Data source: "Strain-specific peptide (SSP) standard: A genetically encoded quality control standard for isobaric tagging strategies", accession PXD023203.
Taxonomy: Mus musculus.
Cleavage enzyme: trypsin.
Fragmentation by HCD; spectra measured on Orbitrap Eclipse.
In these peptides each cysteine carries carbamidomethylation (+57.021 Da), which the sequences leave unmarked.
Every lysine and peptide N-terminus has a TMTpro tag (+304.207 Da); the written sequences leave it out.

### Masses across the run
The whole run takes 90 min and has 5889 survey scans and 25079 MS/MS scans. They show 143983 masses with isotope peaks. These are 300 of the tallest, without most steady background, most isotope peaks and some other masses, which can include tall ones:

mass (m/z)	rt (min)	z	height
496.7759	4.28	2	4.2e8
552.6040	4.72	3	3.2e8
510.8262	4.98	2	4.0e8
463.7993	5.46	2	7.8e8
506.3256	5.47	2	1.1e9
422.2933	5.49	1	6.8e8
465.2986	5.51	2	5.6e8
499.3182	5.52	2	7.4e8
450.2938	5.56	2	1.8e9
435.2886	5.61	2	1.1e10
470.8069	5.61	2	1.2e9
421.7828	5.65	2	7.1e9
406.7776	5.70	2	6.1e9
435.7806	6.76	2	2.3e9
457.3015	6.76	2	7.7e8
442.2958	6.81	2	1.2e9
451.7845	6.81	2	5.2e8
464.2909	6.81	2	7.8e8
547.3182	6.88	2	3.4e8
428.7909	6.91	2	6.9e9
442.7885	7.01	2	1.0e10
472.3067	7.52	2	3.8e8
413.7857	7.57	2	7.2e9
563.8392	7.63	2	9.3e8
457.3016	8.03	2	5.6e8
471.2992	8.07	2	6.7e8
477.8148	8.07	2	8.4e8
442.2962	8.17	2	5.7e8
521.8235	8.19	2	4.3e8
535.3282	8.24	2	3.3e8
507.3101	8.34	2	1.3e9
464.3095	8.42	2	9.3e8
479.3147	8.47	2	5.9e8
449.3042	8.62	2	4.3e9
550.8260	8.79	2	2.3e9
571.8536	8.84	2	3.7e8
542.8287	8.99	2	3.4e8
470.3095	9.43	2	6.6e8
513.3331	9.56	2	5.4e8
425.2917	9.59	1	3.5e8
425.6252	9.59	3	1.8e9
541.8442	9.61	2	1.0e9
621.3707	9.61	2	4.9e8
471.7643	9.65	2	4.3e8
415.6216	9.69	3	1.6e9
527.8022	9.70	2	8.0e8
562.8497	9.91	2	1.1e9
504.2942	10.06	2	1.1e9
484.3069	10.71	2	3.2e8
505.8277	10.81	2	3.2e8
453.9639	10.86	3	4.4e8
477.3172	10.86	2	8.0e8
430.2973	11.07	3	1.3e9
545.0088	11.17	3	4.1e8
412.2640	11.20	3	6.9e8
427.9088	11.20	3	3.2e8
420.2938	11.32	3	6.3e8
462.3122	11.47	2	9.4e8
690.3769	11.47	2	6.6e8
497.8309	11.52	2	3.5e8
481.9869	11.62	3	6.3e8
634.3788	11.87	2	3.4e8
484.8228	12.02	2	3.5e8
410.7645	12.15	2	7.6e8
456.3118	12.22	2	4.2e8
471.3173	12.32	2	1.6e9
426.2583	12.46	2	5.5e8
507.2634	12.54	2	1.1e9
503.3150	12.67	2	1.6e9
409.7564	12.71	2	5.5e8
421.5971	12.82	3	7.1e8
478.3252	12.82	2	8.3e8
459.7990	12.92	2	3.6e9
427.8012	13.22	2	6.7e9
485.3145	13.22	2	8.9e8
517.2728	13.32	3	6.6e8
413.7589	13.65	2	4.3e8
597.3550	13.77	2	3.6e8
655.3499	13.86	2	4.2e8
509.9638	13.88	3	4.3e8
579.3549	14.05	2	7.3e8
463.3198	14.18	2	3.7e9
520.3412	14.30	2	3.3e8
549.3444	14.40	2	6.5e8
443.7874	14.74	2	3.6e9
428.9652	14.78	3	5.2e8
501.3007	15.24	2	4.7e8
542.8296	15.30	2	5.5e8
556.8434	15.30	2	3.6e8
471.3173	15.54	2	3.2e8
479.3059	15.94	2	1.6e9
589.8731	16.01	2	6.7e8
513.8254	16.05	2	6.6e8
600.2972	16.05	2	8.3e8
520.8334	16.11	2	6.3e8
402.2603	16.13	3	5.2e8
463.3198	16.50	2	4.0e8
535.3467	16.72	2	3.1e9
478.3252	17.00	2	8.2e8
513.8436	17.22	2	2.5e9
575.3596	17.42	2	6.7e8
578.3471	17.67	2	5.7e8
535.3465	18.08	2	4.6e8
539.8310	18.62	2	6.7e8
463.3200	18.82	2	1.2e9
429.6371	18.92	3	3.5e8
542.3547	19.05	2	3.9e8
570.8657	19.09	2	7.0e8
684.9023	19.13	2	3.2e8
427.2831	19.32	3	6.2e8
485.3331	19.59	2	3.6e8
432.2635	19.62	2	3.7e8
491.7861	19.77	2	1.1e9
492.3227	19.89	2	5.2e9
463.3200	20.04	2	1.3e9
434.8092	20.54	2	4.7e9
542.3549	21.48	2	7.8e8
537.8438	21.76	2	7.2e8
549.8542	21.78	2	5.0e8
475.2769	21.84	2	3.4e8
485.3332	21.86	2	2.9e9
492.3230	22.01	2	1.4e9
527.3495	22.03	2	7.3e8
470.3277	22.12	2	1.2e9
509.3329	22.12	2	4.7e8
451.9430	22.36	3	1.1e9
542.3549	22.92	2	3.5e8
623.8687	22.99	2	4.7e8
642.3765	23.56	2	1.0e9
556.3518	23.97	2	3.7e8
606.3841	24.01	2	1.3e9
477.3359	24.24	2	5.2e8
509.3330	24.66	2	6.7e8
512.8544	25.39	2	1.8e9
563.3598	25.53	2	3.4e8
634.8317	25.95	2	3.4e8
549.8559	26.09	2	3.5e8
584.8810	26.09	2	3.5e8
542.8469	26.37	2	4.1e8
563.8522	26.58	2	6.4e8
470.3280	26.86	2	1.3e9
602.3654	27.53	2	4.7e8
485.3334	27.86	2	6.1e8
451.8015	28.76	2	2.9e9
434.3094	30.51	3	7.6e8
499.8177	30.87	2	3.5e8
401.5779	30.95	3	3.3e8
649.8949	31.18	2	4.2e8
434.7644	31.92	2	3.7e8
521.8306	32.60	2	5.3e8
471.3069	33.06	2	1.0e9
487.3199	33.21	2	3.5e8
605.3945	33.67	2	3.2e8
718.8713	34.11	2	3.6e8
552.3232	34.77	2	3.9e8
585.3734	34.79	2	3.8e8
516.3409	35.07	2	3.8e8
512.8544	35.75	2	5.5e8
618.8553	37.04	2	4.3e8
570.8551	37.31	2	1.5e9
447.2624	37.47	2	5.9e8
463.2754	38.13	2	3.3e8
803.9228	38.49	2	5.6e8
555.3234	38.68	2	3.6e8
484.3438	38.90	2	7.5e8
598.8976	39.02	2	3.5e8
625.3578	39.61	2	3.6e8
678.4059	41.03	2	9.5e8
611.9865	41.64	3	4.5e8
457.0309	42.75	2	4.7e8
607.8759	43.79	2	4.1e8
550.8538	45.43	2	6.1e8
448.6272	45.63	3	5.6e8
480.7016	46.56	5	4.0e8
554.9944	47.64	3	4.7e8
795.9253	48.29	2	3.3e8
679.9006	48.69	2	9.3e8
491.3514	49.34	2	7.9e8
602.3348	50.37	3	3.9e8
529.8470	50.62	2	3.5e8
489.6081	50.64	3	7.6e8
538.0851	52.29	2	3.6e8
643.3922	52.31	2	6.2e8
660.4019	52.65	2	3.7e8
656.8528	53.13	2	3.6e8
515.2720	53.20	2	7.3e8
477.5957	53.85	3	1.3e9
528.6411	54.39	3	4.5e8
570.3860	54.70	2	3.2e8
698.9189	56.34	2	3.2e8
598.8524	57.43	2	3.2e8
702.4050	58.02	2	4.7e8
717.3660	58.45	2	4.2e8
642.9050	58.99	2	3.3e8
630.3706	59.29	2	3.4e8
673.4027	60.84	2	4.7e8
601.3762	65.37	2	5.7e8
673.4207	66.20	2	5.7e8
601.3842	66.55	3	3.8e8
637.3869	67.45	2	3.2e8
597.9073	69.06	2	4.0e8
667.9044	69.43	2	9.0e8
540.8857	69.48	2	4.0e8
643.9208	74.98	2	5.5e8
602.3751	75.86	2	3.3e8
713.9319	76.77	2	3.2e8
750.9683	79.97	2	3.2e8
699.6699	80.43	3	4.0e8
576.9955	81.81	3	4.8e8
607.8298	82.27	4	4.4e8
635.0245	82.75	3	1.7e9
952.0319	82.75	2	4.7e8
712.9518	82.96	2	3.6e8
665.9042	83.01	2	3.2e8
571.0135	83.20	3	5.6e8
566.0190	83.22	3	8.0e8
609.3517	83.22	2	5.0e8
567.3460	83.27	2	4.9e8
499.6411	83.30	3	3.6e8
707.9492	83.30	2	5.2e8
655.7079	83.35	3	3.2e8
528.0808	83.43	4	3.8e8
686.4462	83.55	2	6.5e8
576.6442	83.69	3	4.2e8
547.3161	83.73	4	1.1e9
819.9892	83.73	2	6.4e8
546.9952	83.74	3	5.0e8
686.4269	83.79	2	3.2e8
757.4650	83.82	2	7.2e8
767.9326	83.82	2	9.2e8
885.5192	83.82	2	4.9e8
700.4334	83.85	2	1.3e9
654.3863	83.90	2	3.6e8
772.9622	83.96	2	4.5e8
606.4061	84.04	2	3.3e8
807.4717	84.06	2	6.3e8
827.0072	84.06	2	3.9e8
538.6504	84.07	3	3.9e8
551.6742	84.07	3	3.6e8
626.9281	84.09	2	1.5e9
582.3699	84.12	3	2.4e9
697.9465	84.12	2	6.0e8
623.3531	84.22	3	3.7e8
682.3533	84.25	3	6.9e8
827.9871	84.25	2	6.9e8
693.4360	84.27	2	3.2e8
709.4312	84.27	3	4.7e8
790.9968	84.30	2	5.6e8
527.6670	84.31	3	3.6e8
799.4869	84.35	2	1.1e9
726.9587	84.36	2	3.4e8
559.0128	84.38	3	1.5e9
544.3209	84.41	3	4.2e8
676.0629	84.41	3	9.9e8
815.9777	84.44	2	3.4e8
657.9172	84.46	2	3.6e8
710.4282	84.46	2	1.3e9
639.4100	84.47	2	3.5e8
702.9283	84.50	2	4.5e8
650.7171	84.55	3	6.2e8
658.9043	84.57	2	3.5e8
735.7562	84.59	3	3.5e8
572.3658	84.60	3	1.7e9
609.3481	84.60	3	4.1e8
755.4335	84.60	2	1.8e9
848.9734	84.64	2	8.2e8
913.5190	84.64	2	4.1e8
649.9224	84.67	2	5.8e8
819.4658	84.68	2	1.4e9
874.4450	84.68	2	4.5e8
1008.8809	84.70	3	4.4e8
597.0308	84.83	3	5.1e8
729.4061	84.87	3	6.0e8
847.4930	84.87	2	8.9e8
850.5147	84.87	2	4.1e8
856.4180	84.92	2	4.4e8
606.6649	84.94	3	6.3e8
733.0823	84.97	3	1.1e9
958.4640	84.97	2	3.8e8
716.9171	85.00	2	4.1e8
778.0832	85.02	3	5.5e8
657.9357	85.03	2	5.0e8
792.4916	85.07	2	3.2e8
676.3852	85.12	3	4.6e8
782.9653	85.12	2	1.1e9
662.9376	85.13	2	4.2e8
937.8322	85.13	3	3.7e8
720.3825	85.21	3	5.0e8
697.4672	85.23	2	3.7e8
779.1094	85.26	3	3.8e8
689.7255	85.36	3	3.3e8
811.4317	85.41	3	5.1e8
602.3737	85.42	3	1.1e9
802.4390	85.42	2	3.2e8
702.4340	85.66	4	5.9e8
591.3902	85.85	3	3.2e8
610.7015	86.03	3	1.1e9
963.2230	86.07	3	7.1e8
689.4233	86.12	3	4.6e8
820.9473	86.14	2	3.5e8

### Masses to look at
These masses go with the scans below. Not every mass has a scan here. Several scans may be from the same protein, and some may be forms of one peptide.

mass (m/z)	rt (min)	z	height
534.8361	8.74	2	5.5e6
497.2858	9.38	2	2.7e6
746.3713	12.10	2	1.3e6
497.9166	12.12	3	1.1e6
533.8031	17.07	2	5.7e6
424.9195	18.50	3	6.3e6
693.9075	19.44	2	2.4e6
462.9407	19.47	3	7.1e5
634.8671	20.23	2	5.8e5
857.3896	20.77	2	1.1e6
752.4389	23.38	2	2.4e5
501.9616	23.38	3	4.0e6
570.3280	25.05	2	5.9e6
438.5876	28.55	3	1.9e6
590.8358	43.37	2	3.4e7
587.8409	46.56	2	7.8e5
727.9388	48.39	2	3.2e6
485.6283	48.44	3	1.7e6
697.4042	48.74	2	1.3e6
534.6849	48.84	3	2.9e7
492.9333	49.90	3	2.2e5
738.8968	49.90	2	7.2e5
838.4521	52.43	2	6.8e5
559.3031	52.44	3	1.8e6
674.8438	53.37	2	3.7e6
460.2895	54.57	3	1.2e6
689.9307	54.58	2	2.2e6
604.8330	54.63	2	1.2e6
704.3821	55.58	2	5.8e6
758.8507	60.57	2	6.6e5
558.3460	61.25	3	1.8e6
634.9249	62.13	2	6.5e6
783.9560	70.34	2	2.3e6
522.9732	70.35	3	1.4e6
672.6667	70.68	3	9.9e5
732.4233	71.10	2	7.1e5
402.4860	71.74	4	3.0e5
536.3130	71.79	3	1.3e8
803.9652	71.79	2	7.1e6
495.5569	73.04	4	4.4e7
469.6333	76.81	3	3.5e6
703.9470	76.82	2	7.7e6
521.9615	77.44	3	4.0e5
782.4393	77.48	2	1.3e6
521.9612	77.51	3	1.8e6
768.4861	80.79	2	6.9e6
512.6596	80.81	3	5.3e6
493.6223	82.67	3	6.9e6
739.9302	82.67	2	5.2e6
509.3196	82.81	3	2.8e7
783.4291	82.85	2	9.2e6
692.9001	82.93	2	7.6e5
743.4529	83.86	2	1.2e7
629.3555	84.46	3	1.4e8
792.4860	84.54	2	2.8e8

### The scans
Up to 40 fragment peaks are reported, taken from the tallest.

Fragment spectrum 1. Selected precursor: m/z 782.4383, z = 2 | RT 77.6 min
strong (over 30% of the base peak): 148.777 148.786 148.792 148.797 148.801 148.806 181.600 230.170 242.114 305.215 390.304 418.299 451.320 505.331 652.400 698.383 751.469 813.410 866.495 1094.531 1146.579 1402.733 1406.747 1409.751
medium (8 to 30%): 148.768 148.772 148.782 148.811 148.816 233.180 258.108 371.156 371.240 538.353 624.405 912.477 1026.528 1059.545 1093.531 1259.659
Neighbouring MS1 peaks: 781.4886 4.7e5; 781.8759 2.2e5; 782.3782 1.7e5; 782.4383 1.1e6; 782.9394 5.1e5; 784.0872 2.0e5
Putative peptide: ISFVDCSK
Chance of being right: 0.99
Also possible: none close
From: Cystathionine gamma-lyase (Cth, Q8VCN5)
Interpreted peaks: 305.215 tag ion; 390.304 a1; 418.299 b1; 451.320 y1; 505.331 b2; 538.353 y2; 624.405 a3; 652.400 b3; 698.383 y3; 751.469 b4; 813.410 y4; 866.495 b5; 912.477 y5; 1026.528 b6; 1059.545 y6; 1146.579 y7

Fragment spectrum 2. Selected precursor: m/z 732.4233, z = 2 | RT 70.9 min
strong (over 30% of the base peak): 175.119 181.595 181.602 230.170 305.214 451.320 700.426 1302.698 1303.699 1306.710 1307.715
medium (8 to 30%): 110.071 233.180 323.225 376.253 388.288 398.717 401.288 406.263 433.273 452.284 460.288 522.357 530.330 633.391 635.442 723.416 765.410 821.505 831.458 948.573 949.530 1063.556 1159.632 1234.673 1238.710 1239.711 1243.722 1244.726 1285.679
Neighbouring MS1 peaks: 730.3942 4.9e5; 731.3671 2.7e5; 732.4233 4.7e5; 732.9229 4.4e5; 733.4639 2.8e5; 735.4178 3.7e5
Putative peptide: TQVTAEELLR
Chance of being right: 0.99
Also possible: none close
From: Epiplakin (Eppk1, Q8R0W0)
Interpreted peaks: 175.119 y1; 305.214 tag ion; 401.288 y3; 406.263 b1; 530.330 y4; 633.391 b3; 723.416 p-H2O 2+; 831.458 y7; 1063.556 b7

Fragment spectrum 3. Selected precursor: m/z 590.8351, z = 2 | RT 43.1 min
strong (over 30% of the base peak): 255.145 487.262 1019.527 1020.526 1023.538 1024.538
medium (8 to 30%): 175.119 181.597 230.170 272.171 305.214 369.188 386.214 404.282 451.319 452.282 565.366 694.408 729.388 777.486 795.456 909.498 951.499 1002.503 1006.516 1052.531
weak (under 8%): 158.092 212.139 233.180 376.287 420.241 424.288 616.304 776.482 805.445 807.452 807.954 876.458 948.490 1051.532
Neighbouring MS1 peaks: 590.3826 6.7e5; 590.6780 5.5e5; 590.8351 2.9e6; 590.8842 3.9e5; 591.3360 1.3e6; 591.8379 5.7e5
Putative peptide: FLETNPR
Chance of being right: 0.99
Also possible: none close
From: Cystathionine gamma-lyase (Cth, Q8VCN5)
Interpreted peaks: 158.092 y1-NH3; 175.119 y1; 255.145 y2-NH3; 272.171 y2; 305.214 tag ion; 369.188 y3-NH3; 386.214 y3; 424.288 a1; 452.282 b1; 487.262 y4; 565.366 b2; 616.304 y5; 694.408 b3; 729.388 y6; 795.456 b4; 909.498 b5

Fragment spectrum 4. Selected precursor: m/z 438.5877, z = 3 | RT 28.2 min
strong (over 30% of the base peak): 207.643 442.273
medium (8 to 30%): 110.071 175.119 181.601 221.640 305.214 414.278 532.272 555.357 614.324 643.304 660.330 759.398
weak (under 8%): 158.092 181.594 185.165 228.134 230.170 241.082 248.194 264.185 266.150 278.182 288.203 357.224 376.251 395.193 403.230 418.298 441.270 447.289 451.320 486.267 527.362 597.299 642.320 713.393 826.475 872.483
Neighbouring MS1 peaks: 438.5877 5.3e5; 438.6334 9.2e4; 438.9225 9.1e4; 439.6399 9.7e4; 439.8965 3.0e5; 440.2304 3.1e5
Putative peptide: HLVQES[Formyl]LR
Chance of being right: 0.90
Also possible: none close
From: Urocanate hydratase (Uroc1, Q8VC12)
Interpreted peaks: 110.071 Imm-H; 158.092 y1-NH3; 175.119 y1; 221.640 b1 2+; 228.134 internal-VQ; 278.182 b2 2+; 288.203 y2; 305.214 tag ion; 403.230 y3; 414.278 a1; 442.273 b1; 527.362 a2; 532.272 y4; 555.357 b2; 642.320 y5-H2O; 643.304 y5-NH3; 660.330 y5; 759.398 y6; 872.483 y7

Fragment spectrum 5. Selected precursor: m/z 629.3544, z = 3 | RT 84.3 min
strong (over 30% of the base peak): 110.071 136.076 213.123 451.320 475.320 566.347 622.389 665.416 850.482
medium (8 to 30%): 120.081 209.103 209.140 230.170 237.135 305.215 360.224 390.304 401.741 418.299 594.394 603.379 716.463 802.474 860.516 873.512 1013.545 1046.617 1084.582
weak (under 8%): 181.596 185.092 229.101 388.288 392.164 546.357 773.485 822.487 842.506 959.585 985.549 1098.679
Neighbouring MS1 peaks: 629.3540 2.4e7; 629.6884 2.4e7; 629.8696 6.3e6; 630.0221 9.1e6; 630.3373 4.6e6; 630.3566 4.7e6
Putative peptide: LGFPMYAHVDK
Chance of being right: 0.99
Also possible: none close
From: Glycine N-acyltransferase-like protein Keg1 (Keg1, Q9DCY0)
Interpreted peaks: 110.071 Imm-H; 120.081 Imm-F; 136.076 Imm-Y; 209.103 internal-AH; 209.140 internal-HV-CO; 229.101 internal-PM; 237.135 internal-HV; 305.215 tag ion; 390.304 a1; 392.164 internal-PMY; 401.741 y4 2+; 418.299 b1; 451.320 y1; 475.320 b2; 566.347 y2; 594.394 a3; 622.389 b3; 665.416 y3; 802.474 y4; 822.487 a5; 850.482 b5; 873.512 y5; 985.549 a6; 1013.545 b6; 1084.582 b7

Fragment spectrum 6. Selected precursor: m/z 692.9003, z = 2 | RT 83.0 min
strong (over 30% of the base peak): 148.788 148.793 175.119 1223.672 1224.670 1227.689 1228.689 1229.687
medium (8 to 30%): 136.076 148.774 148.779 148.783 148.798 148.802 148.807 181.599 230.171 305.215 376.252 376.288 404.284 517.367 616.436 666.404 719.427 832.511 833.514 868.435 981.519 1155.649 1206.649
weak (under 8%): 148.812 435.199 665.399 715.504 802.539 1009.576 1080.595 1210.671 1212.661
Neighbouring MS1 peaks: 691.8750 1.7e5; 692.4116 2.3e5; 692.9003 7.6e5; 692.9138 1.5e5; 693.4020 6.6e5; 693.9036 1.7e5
Putative peptide: VIVVSMNYR
Chance of being right: 0.99
Also possible: none close
From: Cholinesterase (Bche, Q03311)
Interpreted peaks: 136.076 Imm-Y; 175.119 y1; 305.215 tag ion; 376.288 a1; 404.284 b1; 435.199 y3-NH3; 517.367 b2; 616.436 b3; 715.504 b4; 802.539 b5; 868.435 y7; 981.519 y8

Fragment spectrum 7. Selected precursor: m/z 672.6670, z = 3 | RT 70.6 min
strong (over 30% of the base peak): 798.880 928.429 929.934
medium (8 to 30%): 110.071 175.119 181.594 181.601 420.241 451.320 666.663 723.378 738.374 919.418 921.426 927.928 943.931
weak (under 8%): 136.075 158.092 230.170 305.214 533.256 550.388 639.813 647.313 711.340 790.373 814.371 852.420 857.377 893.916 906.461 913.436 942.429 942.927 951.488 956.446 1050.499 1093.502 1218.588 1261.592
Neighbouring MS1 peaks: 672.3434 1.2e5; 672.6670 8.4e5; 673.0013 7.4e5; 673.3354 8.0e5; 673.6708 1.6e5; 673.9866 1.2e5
Putative peptide: not identified

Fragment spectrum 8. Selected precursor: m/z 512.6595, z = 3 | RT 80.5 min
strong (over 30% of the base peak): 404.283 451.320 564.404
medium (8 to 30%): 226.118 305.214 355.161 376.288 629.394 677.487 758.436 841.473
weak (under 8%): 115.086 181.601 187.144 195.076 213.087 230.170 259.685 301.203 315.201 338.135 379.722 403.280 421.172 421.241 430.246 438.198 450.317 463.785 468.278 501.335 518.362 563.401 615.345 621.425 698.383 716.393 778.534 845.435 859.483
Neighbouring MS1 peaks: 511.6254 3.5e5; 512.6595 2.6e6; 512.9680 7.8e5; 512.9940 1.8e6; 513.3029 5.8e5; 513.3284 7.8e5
Putative peptide: VPQETLLK
Chance of being right: 0.99
Also possible: none close
From: Selenide, water dikinase 2 (Sephs2, P97364)
Interpreted peaks: 226.118 internal-PQ; 305.214 tag ion; 355.161 internal-PQE; 376.288 a1; 404.283 b1; 451.320 y1; 501.335 b2; 564.404 y2; 629.394 b3; 677.487 y3; 758.436 b4; 778.534 y4; 841.473 b5-H2O; 859.483 b5

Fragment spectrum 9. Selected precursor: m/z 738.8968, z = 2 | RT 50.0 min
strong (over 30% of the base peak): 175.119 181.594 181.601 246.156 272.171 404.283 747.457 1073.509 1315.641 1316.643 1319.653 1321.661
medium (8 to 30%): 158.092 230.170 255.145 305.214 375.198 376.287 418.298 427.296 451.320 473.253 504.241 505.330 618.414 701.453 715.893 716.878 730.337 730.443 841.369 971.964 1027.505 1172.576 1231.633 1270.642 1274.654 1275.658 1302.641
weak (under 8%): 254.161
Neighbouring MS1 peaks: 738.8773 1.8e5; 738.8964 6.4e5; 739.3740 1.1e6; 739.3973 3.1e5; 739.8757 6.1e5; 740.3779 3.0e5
Putative peptide: VTLT[Formyl]PEEEAR
Chance of being right: 0.90
Also possible: none close
From: L-lactate dehydrogenase A chain (Ldha, P06151)
Interpreted peaks: 158.092 y1-NH3; 175.119 y1; 246.156 y2; 305.214 tag ion; 375.198 y3; 376.287 a1; 404.283 b1; 504.241 y4; 505.330 b2; 618.414 b3; 730.337 y6; 747.457 b4; 841.369 y7-H2O; 1073.509 y9; 1231.633 b8

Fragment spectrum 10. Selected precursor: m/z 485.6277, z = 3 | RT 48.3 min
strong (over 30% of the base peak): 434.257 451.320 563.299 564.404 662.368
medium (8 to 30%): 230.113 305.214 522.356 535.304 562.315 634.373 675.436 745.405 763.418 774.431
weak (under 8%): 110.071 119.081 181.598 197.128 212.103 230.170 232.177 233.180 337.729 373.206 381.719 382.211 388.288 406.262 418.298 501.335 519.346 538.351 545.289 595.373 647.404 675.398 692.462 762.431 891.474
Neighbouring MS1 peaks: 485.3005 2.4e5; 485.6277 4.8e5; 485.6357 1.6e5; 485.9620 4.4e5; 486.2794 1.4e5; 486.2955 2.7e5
Putative peptide: EEVTQLK
Chance of being right: 0.99
Also possible: none close
From: a variant or close relative of Ribosome-binding protein 1 (Rrbp1, Q99PL5)
Interpreted peaks: 212.103 internal-TQ-H2O; 230.113 internal-TQ; 305.214 tag ion; 406.262 a1; 434.257 b1; 451.320 y1; 535.304 a2; 545.289 b2-H2O; 563.299 b2; 564.404 y2; 634.373 a3; 662.368 b3; 675.436 y3-NH3; 692.462 y3; 745.405 b4-H2O; 763.418 b4; 891.474 b5

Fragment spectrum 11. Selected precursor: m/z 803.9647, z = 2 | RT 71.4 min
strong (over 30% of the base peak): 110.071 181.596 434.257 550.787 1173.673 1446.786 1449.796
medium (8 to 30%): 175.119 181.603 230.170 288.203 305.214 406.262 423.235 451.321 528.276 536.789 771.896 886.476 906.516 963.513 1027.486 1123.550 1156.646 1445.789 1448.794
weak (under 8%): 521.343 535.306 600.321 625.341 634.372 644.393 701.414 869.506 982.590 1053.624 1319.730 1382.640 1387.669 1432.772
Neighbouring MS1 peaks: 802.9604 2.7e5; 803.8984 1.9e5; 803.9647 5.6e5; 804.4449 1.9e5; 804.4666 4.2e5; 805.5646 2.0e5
Putative peptide: EPLGPALAHELR
Chance of being right: 0.99
Also possible: none close
From: Selenium-binding protein 2 (Selenbp2, Q63836) (or a close relative)
Interpreted peaks: 110.071 Imm-H; 175.119 y1; 288.203 y2; 305.214 tag ion; 406.262 a1; 434.257 b1; 625.341 y5; 644.393 b3; 701.414 b4; 869.506 b6; 906.516 y8; 982.590 b7; 1053.624 b8; 1156.646 y11-NH3; 1173.673 y11; 1319.730 b10

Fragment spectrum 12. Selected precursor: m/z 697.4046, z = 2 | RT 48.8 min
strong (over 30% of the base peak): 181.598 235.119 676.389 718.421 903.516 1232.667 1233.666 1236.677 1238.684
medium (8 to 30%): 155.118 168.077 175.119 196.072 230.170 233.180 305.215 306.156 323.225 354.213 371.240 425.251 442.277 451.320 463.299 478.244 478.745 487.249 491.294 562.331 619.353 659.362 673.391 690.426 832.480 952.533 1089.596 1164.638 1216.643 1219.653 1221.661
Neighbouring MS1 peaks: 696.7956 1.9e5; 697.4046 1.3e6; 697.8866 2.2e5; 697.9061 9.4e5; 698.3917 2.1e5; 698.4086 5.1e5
Putative peptide: WAGVPHAPVR
Chance of being right: 0.99
Also possible: none close
From: Urocanate hydratase (Uroc1, Q8VC12)
Interpreted peaks: 175.119 y1; 305.215 tag ion; 306.156 internal-PHA; 354.213 y3-NH3; 371.240 y3; 425.251 y4-NH3; 442.277 y4; 463.299 a1; 491.294 b1; 562.331 b2; 619.353 b3; 659.362 y6-NH3; 676.389 y6; 690.426 a4; 718.421 b4; 832.480 y8; 903.516 y9; 952.533 b6

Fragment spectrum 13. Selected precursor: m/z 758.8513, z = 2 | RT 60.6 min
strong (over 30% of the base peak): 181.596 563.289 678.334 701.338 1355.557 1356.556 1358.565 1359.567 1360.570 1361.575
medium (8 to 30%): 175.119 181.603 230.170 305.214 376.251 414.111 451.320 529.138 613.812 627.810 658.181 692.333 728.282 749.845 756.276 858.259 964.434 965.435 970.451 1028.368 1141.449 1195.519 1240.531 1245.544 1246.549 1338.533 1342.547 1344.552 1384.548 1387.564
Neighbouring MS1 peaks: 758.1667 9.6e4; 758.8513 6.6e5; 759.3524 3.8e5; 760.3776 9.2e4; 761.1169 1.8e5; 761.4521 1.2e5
Putative peptide: ALGLAEEDEED plus a sodium ion in place of a proton (+21.982 Da), site not determined
Chance of being right: 0.40
Also possible: none close
From: Metaxin-1 (Mtx1, P47802), if the peptide is right
Interpreted peaks: 305.214 tag ion; 376.251 b1; 414.111 y3; 529.138 y4; 658.181 y5; 749.845 p-H2O 2+; 858.259 y7; 1028.368 y9; 1141.449 y10

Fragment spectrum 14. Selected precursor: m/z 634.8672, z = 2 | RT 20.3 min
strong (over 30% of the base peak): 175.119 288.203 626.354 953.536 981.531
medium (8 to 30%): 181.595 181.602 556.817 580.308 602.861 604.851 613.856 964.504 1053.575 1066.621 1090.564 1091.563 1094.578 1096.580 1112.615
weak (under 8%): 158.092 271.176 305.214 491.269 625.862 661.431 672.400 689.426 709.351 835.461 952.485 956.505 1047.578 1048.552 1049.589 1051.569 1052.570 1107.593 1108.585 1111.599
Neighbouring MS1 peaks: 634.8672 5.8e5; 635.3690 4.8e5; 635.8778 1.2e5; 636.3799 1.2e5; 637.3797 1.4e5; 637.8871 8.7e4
Putative peptide: VREYELR
Chance of being right: 0.98
Also possible: none close
From: Large ribosomal subunit protein uL5 (Rpl11, Q9CXW4)
Interpreted peaks: 158.092 y1-NH3; 175.119 y1; 271.176 y2-NH3; 288.203 y2; 305.214 tag ion; 491.269 b5 2+; 580.308 y4; 625.862 p-H2O 2+; 626.354 p-NH3 2+; 661.431 a3; 672.400 b3-NH3; 689.426 b3; 709.351 y5; 835.461 b4-NH3; 953.536 a5; 964.504 b5-NH3; 981.531 b5

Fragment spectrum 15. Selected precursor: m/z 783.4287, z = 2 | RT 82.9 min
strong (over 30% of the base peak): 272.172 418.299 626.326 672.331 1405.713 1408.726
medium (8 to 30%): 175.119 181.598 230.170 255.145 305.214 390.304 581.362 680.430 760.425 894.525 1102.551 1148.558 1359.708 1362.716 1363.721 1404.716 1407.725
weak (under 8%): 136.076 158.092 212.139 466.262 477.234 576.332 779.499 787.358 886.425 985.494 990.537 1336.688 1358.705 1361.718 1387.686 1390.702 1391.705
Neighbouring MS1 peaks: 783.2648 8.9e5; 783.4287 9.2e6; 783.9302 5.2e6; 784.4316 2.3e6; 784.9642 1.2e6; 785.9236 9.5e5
Putative peptide: IYVVDVGS[Formyl]EPR
Chance of being right: 0.85
Also possible: none close
From: Selenium-binding protein 2 (Selenbp2, Q63836) (or a close relative)
Interpreted peaks: 136.076 Imm-Y; 158.092 y1-NH3; 175.119 y1; 255.145 y2-NH3; 272.172 y2; 305.214 tag ion; 390.304 a1; 418.299 b1; 477.234 internal-YVVD; 581.362 b2; 672.331 y6; 680.430 b3; 779.499 b4; 787.358 y7; 886.425 y8; 894.525 b5; 985.494 y9; 1148.558 y10

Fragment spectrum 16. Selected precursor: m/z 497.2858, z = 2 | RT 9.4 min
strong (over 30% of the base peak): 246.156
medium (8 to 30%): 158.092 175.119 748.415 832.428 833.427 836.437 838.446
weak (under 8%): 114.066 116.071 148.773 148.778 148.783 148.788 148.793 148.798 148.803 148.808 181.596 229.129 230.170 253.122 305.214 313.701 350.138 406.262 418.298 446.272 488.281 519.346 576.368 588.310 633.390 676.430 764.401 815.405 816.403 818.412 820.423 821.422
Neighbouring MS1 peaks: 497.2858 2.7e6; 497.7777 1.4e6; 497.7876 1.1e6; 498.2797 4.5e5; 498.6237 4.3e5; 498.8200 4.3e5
Putative peptide: TLGGDAR
Chance of being right: 0.99
Also possible: none close
From: Ubiquitin carboxyl-terminal hydrolase 10 (Usp10, P52479)
Interpreted peaks: 158.092 y1-NH3; 175.119 y1; 229.129 y2-NH3; 246.156 y2; 305.214 tag ion; 406.262 b1; 488.281 p-H2O 2+; 519.346 b2; 576.368 b3; 588.310 y6; 633.390 b4; 748.415 b5

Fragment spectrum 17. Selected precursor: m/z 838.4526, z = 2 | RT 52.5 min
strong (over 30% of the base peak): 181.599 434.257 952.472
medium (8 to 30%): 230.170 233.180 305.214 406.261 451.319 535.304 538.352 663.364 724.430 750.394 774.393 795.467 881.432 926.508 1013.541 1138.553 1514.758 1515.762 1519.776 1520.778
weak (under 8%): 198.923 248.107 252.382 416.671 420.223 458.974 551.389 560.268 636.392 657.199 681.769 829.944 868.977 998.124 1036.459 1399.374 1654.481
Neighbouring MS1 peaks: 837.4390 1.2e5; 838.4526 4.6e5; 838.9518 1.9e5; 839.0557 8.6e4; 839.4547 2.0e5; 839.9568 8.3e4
Putative peptide: ETQSMAWSK
Chance of being right: 0.99
Also possible: none close
From: Mitochondrial import inner membrane translocase subunit TIM23 (Timm23, Q9CXU4)
Interpreted peaks: 305.214 tag ion; 406.261 a1; 434.257 b1; 451.319 y1; 535.304 b2; 538.352 y2; 663.364 b3; 724.430 y3; 750.394 b4; 795.467 y4; 829.944 p-NH3 2+; 881.432 b5; 926.508 y5; 952.472 b6; 1013.541 y6; 1138.553 b7

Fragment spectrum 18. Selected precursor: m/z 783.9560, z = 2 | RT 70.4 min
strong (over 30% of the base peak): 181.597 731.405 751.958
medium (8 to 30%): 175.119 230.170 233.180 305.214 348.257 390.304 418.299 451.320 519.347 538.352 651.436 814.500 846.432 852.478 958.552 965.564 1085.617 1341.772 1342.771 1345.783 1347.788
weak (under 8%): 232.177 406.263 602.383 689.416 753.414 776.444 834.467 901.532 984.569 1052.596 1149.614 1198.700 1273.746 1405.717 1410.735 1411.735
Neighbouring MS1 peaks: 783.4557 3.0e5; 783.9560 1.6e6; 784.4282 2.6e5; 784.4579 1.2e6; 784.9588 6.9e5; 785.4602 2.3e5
Putative peptide: LTM[Oxidation]SYLSK
Chance of being right: 0.99
Also possible: none close
From: Urocanate hydratase (Uroc1, Q8VC12)
Interpreted peaks: 305.214 tag ion; 390.304 a1; 418.299 b1; 451.320 y1; 519.347 b2; 538.352 y2; 602.383 b3-CH4SO; 651.436 y3; 689.416 b4-CH4SO; 751.958 p-CH4SO 2+; 753.414 b4; 814.500 y4; 852.478 b5-CH4SO; 901.532 y5; 965.564 b6-CH4SO; 984.569 y6-CH4SO; 1052.596 b7-CH4SO; 1085.617 y7-CH4SO; 1149.614 y7

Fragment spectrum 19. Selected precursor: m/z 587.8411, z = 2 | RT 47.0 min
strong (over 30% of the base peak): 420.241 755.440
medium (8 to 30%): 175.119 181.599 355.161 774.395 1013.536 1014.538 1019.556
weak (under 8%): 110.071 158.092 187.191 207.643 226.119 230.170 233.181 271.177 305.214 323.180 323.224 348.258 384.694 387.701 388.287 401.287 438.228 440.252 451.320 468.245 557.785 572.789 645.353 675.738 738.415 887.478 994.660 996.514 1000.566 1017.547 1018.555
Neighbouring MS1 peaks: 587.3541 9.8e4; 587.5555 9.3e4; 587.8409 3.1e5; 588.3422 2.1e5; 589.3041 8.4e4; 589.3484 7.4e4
Putative peptide: DPQEILR
Chance of being right: 0.98
Also possible: none close
From: Cholinesterase (Bche, Q03311)
Interpreted peaks: 158.092 y1-NH3; 175.119 y1; 226.119 internal-PQ; 271.177 y2-NH3; 305.214 tag ion; 355.161 internal-PQE; 401.287 y3; 420.241 b1; 468.245 internal-PQEI; 645.353 b3; 738.415 y6-NH3; 755.440 y6; 774.395 b4; 887.478 b5; 1000.566 b6

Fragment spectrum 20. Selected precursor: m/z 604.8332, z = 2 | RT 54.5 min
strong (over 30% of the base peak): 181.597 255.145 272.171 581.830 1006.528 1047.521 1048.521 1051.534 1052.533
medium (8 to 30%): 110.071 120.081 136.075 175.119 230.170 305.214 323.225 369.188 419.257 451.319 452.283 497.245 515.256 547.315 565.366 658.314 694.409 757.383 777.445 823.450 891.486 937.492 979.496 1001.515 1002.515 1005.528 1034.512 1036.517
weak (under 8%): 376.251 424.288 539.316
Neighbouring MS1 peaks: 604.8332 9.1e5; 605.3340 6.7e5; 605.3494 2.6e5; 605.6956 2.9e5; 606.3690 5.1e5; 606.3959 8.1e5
Compared with scan 3, the neutral mass is about 28.00 Da heavier. Shared peaks include that scan's b1, b2, b3, y1 and y2. Moved by the same mass: scan 3's b4 to 823.450, b5 to 937.492, y4 to 515.256, y6 to 757.383.
Putative peptide: FLET[Formyl]NPR
Chance of being right: 0.90
Also possible: none close
From: Cystathionine gamma-lyase (Cth, Q8VCN5)
Interpreted peaks: 120.081 Imm-F; 175.119 y1; 255.145 y2-NH3; 272.171 y2; 305.214 tag ion; 369.188 y3-NH3; 424.288 a1; 452.283 b1; 497.245 y4-H2O; 515.256 y4; 565.366 b2; 694.409 b3; 757.383 y6; 823.450 b4; 937.492 b5

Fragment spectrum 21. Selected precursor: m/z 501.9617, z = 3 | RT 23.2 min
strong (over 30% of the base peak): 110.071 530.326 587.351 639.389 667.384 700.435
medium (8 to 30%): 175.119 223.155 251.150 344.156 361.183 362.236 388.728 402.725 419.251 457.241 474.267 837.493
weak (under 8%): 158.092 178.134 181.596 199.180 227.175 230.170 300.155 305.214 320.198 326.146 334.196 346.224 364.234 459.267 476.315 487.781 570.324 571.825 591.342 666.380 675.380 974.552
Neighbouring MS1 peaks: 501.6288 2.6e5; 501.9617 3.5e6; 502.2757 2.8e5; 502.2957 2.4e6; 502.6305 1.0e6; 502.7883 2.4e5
Putative peptide: GPAHHLLLGER
Chance of being right: 0.99
Also possible: none close
From: Nicotinate-nucleotide pyrophosphorylase [carboxylating] (Qprt, Q91X91)
Interpreted peaks: 110.071 Imm-H; 158.092 y1-NH3; 175.119 y1; 199.180 internal-LL-CO; 223.155 internal-HL-CO; 227.175 internal-LL; 251.150 internal-HL; 300.155 internal-LGE; 305.214 tag ion; 334.196 b4 2+; 344.156 y3-NH3; 361.183 y3; 362.236 b1; 364.234 internal-HLL; 402.725 b5 2+; 419.251 y7 2+; 457.241 y4-NH3; 459.267 b6 2+; 474.267 y4; 487.781 y8 2+; 530.326 b3; 570.324 y5-NH3; 571.825 y10 2+; 587.351 y5; 639.389 a4; 667.384 b4; 700.435 y6; 837.493 y7; 974.552 y8

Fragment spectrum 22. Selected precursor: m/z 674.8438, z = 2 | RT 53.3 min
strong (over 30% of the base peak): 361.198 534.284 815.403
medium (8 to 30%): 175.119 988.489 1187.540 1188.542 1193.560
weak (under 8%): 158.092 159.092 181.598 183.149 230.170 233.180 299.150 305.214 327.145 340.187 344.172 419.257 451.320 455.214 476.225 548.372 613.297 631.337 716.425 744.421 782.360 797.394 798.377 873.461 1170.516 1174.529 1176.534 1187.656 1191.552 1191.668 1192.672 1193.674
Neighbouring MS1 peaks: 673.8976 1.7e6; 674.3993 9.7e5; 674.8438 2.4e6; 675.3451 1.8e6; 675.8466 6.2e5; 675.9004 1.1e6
Putative peptide: NDPIEDWR
Chance of being right: 0.99
Also possible: none close
From: Glucokinase regulatory protein (Gckr, Q91X44)
Interpreted peaks: 158.092 y1-NH3; 159.092 Imm-W; 175.119 y1; 305.214 tag ion; 340.187 internal-PIE; 344.172 y2-NH3; 361.198 y2; 419.257 b1; 455.214 internal-DPIE; 476.225 y3; 534.284 b2; 631.337 b3; 716.425 a4; 744.421 b4; 797.394 y6-H2O; 798.377 y6-NH3; 815.403 y6; 873.461 b5; 988.489 b6

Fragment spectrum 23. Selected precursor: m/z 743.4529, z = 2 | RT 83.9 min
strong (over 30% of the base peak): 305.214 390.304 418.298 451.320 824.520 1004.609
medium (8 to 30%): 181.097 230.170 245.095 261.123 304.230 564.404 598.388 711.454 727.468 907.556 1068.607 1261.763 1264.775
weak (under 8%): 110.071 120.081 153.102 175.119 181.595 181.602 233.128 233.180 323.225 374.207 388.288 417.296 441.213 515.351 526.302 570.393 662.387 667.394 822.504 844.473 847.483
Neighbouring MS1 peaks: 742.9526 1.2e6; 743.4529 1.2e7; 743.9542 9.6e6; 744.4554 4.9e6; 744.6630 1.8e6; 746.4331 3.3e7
Putative peptide: LPM[Oxidation]PYLK
Chance of being right: 0.99
Also possible: none close
From: Selenium-binding protein 2 (Selenbp2, Q63836) (or a close relative)
Interpreted peaks: 233.128 internal-PY-CO; 245.095 internal-PM[Oxidation]; 261.123 internal-PY; 305.214 tag ion; 374.207 internal-PYL; 390.304 a1; 418.298 b1; 451.320 y1; 515.351 b2; 564.404 y2; 598.388 b3-CH4SO; 662.387 b3; 711.454 p-CH4SO 2+; 727.468 y3; 824.520 y4; 907.556 y5-CH4SO; 1004.609 y6-CH4SO; 1068.607 y6

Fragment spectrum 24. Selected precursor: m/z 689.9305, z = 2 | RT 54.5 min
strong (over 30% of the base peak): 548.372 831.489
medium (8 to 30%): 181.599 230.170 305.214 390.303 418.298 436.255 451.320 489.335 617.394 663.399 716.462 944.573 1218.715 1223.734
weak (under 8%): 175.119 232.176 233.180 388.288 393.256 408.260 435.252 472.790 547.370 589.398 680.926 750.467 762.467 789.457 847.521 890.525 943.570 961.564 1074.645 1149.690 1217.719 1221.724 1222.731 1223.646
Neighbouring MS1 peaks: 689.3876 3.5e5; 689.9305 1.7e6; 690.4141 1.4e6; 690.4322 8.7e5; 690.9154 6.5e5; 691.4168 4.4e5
Putative peptide: LAQVDPK
Chance of being right: 0.99
Also possible: none close
From: START domain-containing protein 10 (Stard10, Q9JMD3)
Interpreted peaks: 305.214 tag ion; 390.303 a1; 418.298 b1; 451.320 y1; 489.335 b2; 548.372 y2; 589.398 a3; 617.394 b3; 663.399 y3; 680.926 p-H2O 2+; 716.462 b4; 762.467 y4; 831.489 b5; 890.525 y5; 961.564 y6

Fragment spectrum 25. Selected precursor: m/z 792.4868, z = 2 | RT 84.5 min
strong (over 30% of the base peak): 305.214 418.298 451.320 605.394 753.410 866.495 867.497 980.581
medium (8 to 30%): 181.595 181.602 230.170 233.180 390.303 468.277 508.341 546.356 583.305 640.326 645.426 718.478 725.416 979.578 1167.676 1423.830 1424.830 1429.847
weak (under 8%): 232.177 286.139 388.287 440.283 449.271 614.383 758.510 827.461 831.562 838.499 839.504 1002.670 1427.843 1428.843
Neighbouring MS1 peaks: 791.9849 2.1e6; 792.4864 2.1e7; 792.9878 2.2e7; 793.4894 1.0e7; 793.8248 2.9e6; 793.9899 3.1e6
Putative peptide: YDGIILPGK
Chance of being right: 0.99
Also possible: none close
From: Large ribosomal subunit protein uL5 (Rpl11, Q9CXW4)
Interpreted peaks: 286.139 internal-DGI; 305.214 tag ion; 440.283 a1; 451.320 y1; 468.277 b1; 508.341 y2; 583.305 b2; 605.394 y3; 640.326 b3; 718.478 y4; 725.416 a4; 753.410 b4; 831.562 y5; 838.499 a5; 839.504 a5 iso1; 866.495 b5; 979.578 b6

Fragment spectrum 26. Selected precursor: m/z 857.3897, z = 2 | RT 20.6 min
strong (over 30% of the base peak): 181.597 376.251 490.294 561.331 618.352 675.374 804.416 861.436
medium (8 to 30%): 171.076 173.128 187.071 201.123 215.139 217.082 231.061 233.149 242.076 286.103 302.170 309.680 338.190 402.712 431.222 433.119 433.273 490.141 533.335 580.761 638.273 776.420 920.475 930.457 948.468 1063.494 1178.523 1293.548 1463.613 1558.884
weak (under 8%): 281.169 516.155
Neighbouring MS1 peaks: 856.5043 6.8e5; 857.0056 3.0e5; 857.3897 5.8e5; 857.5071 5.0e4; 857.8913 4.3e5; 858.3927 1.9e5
Putative peptide: AGGAGGEGSDDDTSLT
Chance of being right: 0.99
Also possible: none close
From: START domain-containing protein 10 (Stard10, Q9JMD3)
Interpreted peaks: 173.128 internal-SL-CO; 187.071 internal-GE; 201.123 internal-SL; 215.139 y2-H2O; 217.082 internal-DT; 231.061 internal-DD; 233.149 y2; 302.170 y3-H2O; 376.251 b1; 433.119 internal-SDDD; 433.273 b2; 490.294 b3; 533.335 a4; 561.331 b4; 618.352 b5; 675.374 b6; 776.420 a7; 804.416 b7; 861.436 b8; 920.475 a9; 930.457 b9-H2O; 948.468 b9; 1063.494 b10; 1178.523 b11; 1293.548 b12; 1463.613 b14-H2O

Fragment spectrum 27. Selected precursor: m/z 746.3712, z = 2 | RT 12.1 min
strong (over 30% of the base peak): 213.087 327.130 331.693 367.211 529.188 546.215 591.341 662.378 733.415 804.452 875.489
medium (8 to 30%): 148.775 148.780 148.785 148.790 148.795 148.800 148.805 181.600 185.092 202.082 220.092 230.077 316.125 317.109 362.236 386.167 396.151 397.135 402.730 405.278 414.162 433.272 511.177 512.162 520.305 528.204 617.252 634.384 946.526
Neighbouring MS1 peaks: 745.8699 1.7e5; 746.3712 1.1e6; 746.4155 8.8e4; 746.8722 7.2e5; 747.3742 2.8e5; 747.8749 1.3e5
Putative peptide: GASAAAAAAPDNSN
Chance of being right: 0.99
Also possible: none close
From: Selenide, water dikinase 2 (Sephs2, P97364)
Interpreted peaks: 185.092 internal-PD-CO; 202.082 y2-H2O; 213.087 internal-PD; 220.092 y2; 230.077 internal-DN; 316.125 y3-H2O; 317.109 y3-NH3; 327.130 internal-PDN; 362.236 b1; 405.278 a2; 414.162 internal-PDNS; 433.272 b2; 520.305 b3; 528.204 y5-H2O; 529.188 y5-NH3; 546.215 y5; 591.341 b4; 617.252 y6; 634.384 a5; 662.378 b5; 733.415 b6; 804.452 b7; 875.489 b8; 946.526 b9

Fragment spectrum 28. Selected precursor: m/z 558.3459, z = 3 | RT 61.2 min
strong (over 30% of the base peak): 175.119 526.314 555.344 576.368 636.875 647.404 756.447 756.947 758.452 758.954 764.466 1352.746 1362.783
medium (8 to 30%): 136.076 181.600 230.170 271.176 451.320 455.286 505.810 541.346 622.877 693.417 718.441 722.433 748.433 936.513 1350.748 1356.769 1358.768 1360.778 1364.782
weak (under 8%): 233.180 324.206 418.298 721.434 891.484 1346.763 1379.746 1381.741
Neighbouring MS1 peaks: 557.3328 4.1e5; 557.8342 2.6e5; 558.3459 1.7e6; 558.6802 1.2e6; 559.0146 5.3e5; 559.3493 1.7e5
Putative peptide: KGDTVYILR
Chance of being right: 0.95
Also possible: none close
From: Sorbin and SH3 domain-containing protein 2 (Sorbs2, Q3UTJ2)
Interpreted peaks: 136.076 Imm-Y; 175.119 y1; 271.176 y2-NH3; 455.286 b3 2+; 505.810 b4 2+; 555.344 b5 2+; 636.875 b6 2+; 693.417 b7 2+; 764.466 y6; 936.513 y8

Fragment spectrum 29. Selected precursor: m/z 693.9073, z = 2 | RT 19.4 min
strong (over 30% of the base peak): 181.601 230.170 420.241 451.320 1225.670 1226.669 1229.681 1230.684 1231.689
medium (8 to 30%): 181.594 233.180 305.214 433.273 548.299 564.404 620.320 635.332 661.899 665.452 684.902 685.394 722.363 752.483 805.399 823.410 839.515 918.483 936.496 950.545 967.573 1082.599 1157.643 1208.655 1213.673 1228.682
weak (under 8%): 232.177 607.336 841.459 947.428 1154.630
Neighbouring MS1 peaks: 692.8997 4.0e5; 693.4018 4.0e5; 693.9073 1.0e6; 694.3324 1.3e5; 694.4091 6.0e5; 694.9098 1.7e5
Putative peptide: DQSSTLK
Chance of being right: 0.99
Also possible: none close
From: Sorbin and SH3 domain-containing protein 2 (Sorbs2, Q3UTJ2)
Interpreted peaks: 305.214 tag ion; 420.241 b1; 451.320 y1; 548.299 b2; 564.404 y2; 607.336 a3; 635.332 b3; 665.452 y3; 684.902 p-H2O 2+; 685.394 p-NH3 2+; 722.363 b4; 752.483 y4; 805.399 b5-H2O; 823.410 b5; 839.515 y5; 918.483 b6-H2O; 936.496 b6; 950.545 y6-NH3; 967.573 y6

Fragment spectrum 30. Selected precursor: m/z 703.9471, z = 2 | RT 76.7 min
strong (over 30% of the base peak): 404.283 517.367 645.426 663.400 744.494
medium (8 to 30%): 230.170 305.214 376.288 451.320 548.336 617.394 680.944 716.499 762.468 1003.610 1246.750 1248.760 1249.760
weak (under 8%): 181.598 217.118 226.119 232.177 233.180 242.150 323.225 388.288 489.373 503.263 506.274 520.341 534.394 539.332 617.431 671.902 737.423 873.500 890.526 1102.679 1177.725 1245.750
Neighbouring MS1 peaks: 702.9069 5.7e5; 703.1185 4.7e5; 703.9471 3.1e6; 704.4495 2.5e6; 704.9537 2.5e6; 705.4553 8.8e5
Putative peptide: VIQVPS[Formyl]K
Chance of being right: 0.85
Also possible: none close
From: Selenium-binding protein 2 (Selenbp2, Q63836) (or a close relative)
Interpreted peaks: 242.150 internal-IQ; 305.214 tag ion; 376.288 a1; 404.283 b1; 451.320 y1; 489.373 a2; 517.367 b2; 548.336 y2-H2O; 617.431 a3; 645.426 b3; 663.400 y3; 716.499 a4; 744.494 b4; 762.468 y4; 873.500 y5-NH3; 890.526 y5; 1003.610 y6

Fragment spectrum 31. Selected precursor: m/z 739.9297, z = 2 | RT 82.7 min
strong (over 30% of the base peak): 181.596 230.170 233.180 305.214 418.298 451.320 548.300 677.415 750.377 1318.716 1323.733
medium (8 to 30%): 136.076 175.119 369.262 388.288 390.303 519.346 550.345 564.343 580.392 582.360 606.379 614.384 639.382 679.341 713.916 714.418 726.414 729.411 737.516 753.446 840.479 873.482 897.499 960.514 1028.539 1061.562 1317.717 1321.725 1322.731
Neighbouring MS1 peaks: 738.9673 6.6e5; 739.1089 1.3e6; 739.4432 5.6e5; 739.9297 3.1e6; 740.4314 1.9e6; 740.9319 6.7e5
Putative peptide: LTSFSGMK
Chance of being right: 0.99
Also possible: none close
From: Selenide, water dikinase 2 (Sephs2, P97364)
Interpreted peaks: 305.214 tag ion; 390.303 a1; 418.298 b1; 451.320 y1; 519.346 b2; 564.343 y2-H2O; 582.360 y2; 606.379 b3; 639.382 y3; 726.414 y4; 753.446 b4; 840.479 b5; 873.482 y5; 897.499 b6; 960.514 y6; 1028.539 b7; 1061.562 y7

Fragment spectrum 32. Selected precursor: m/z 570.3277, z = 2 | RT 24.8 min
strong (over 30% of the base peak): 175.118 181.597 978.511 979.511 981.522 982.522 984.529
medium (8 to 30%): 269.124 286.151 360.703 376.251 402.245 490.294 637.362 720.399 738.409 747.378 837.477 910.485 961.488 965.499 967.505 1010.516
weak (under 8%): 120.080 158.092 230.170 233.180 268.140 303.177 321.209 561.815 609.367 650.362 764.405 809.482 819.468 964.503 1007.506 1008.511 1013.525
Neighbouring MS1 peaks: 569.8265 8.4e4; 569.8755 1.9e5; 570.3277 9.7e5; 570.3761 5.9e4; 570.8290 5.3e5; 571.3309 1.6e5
Putative peptide: ANFTVQR
Chance of being right: 0.99
Also possible: none close
From: Glycine N-acyltransferase-like protein Keg1 (Keg1, Q9DCY0)
Interpreted peaks: 120.080 Imm-F; 158.092 y1-NH3; 175.118 y1; 286.151 y2-NH3; 303.177 y2; 376.251 b1; 402.245 y3; 490.294 b2; 561.815 p-NH3 2+; 609.367 a3; 637.362 b3; 650.362 y5; 720.399 b4-H2O; 738.409 b4; 747.378 y6-NH3; 764.405 y6; 809.482 a5; 819.468 b5-H2O; 837.477 b5

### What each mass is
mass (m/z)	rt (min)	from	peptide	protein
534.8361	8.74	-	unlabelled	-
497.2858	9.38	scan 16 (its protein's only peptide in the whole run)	TLGGDAR	Usp10 (rests on one peptide)
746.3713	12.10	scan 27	GASAAAAAAPDNSN	Sephs2
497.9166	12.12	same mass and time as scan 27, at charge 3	GASAAAAAAPDNSN	Sephs2
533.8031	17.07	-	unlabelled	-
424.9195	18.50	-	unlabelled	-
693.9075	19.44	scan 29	DQSSTLK	Sorbs2
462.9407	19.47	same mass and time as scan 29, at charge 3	DQSSTLK	Sorbs2
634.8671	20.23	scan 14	VREYELR	Rpl11
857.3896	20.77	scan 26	AGGAGGEGSDDDTSLT	Stard10
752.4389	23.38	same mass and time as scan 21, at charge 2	GPAHHLLLGER	Qprt
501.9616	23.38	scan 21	GPAHHLLLGER	Qprt
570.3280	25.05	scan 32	ANFTVQR	Keg1
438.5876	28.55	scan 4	HLVQES[Formyl]LR	Uroc1
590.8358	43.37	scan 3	FLETNPR	Cth
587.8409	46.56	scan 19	DPQEILR	Bche
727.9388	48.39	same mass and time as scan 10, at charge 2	EEVTQLK	a variant or close relative of Rrbp1
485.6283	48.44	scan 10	EEVTQLK	a variant or close relative of Rrbp1
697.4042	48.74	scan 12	WAGVPHAPVR	Uroc1
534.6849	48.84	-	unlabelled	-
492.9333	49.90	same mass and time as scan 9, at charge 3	VTLT[Formyl]PEEEAR	Ldha
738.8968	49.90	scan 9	VTLT[Formyl]PEEEAR	Ldha
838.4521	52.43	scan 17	ETQSMAWSK	Timm23
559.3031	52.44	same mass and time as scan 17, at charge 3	ETQSMAWSK	Timm23
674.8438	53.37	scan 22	NDPIEDWR	Gckr
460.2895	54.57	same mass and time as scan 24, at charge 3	LAQVDPK	Stard10
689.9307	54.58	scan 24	LAQVDPK	Stard10
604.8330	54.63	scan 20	FLET[Formyl]NPR	Cth
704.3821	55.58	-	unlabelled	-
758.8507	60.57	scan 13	ALGLAEEDEED, carrying a sodium ion in place of a proton (+21.982 Da) at an undetermined site (only a guess)	Mtx1, if the peptide is right
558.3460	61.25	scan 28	KGDTVYILR	Sorbs2
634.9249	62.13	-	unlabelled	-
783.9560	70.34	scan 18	LTM[Oxidation]SYLSK	Uroc1
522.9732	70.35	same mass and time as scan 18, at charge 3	LTM[Oxidation]SYLSK	Uroc1
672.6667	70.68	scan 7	unlabelled	-
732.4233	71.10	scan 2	TQVTAEELLR	Eppk1
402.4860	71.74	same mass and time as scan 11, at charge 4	EPLGPALAHELR	Selenbp2 (or a close relative)
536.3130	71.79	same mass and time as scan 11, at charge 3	EPLGPALAHELR	Selenbp2 (or a close relative)
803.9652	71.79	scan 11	EPLGPALAHELR	Selenbp2 (or a close relative)
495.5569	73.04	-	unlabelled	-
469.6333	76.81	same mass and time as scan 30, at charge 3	VIQVPS[Formyl]K	Selenbp2 (or a close relative)
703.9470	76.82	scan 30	VIQVPS[Formyl]K	Selenbp2 (or a close relative)
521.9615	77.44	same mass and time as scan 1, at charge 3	ISFVDCSK	Cth
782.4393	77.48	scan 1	ISFVDCSK	Cth
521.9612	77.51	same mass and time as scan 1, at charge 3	ISFVDCSK	Cth
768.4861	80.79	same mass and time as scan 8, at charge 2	VPQETLLK	Sephs2
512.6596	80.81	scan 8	VPQETLLK	Sephs2
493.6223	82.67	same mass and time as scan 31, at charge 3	LTSFSGMK	Sephs2
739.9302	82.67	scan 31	LTSFSGMK	Sephs2
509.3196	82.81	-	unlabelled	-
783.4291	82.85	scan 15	IYVVDVGS[Formyl]EPR	Selenbp2 (or a close relative)
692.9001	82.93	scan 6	VIVVSMNYR	Bche
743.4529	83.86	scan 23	LPM[Oxidation]PYLK	Selenbp2 (or a close relative)
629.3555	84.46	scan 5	LGFPMYAHVDK	Keg1
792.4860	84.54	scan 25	YDGIILPGK	Rpl11

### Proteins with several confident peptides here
- Scans 1, 3 and 20: 2 peptides of Cystathionine gamma-lyase (Cth, Q8VCN5). These scans cover residues 131-138 and 278-284 of its 398 residues.
- Scans 4, 12 and 18: 3 peptides of Urocanate hydratase (Uroc1, Q8VC12). These scans cover residues 23-32, 140-147 and 377-384 of its 676 residues.
- Scans 5 and 32: 2 peptides of Glycine N-acyltransferase-like protein Keg1 (Keg1, Q9DCY0). These scans cover residues 256-273 of its 295 residues.
- Scans 6 and 19: 2 peptides of Cholinesterase (Bche, Q03311). These scans cover residues 168-176 and 297-303 of its 603 residues.
- Scans 8, 27 and 31: 3 peptides of Selenide, water dikinase 2 (Sephs2, P97364). These scans cover residues 54-61, 67-74 and 432-445 of its 452 residues.
- Scans 11, 15, 23 and 30: 4 peptides of Selenium-binding protein 2 (Selenbp2, Q63836). These scans cover residues 63-69, 104-114, 290-296 and 449-460 of its 472 residues. Each could also come from a close relative.
- Scans 14 and 25: 2 peptides of Large ribosomal subunit protein uL5 (Rpl11, Q9CXW4). These scans cover residues 89-95 and 170-178 of its 178 residues.
- Scans 24 and 26: 2 peptides of START domain-containing protein 10 (Stard10, Q9JMD3). These scans cover residues 186-192 and 276-291 of its 291 residues.
- Scans 28 and 29: 2 peptides of Sorbin and SH3 domain-containing protein 2 (Sorbs2, Q3UTJ2). These scans cover residues 264-270 and 966-974 of its 1180 residues.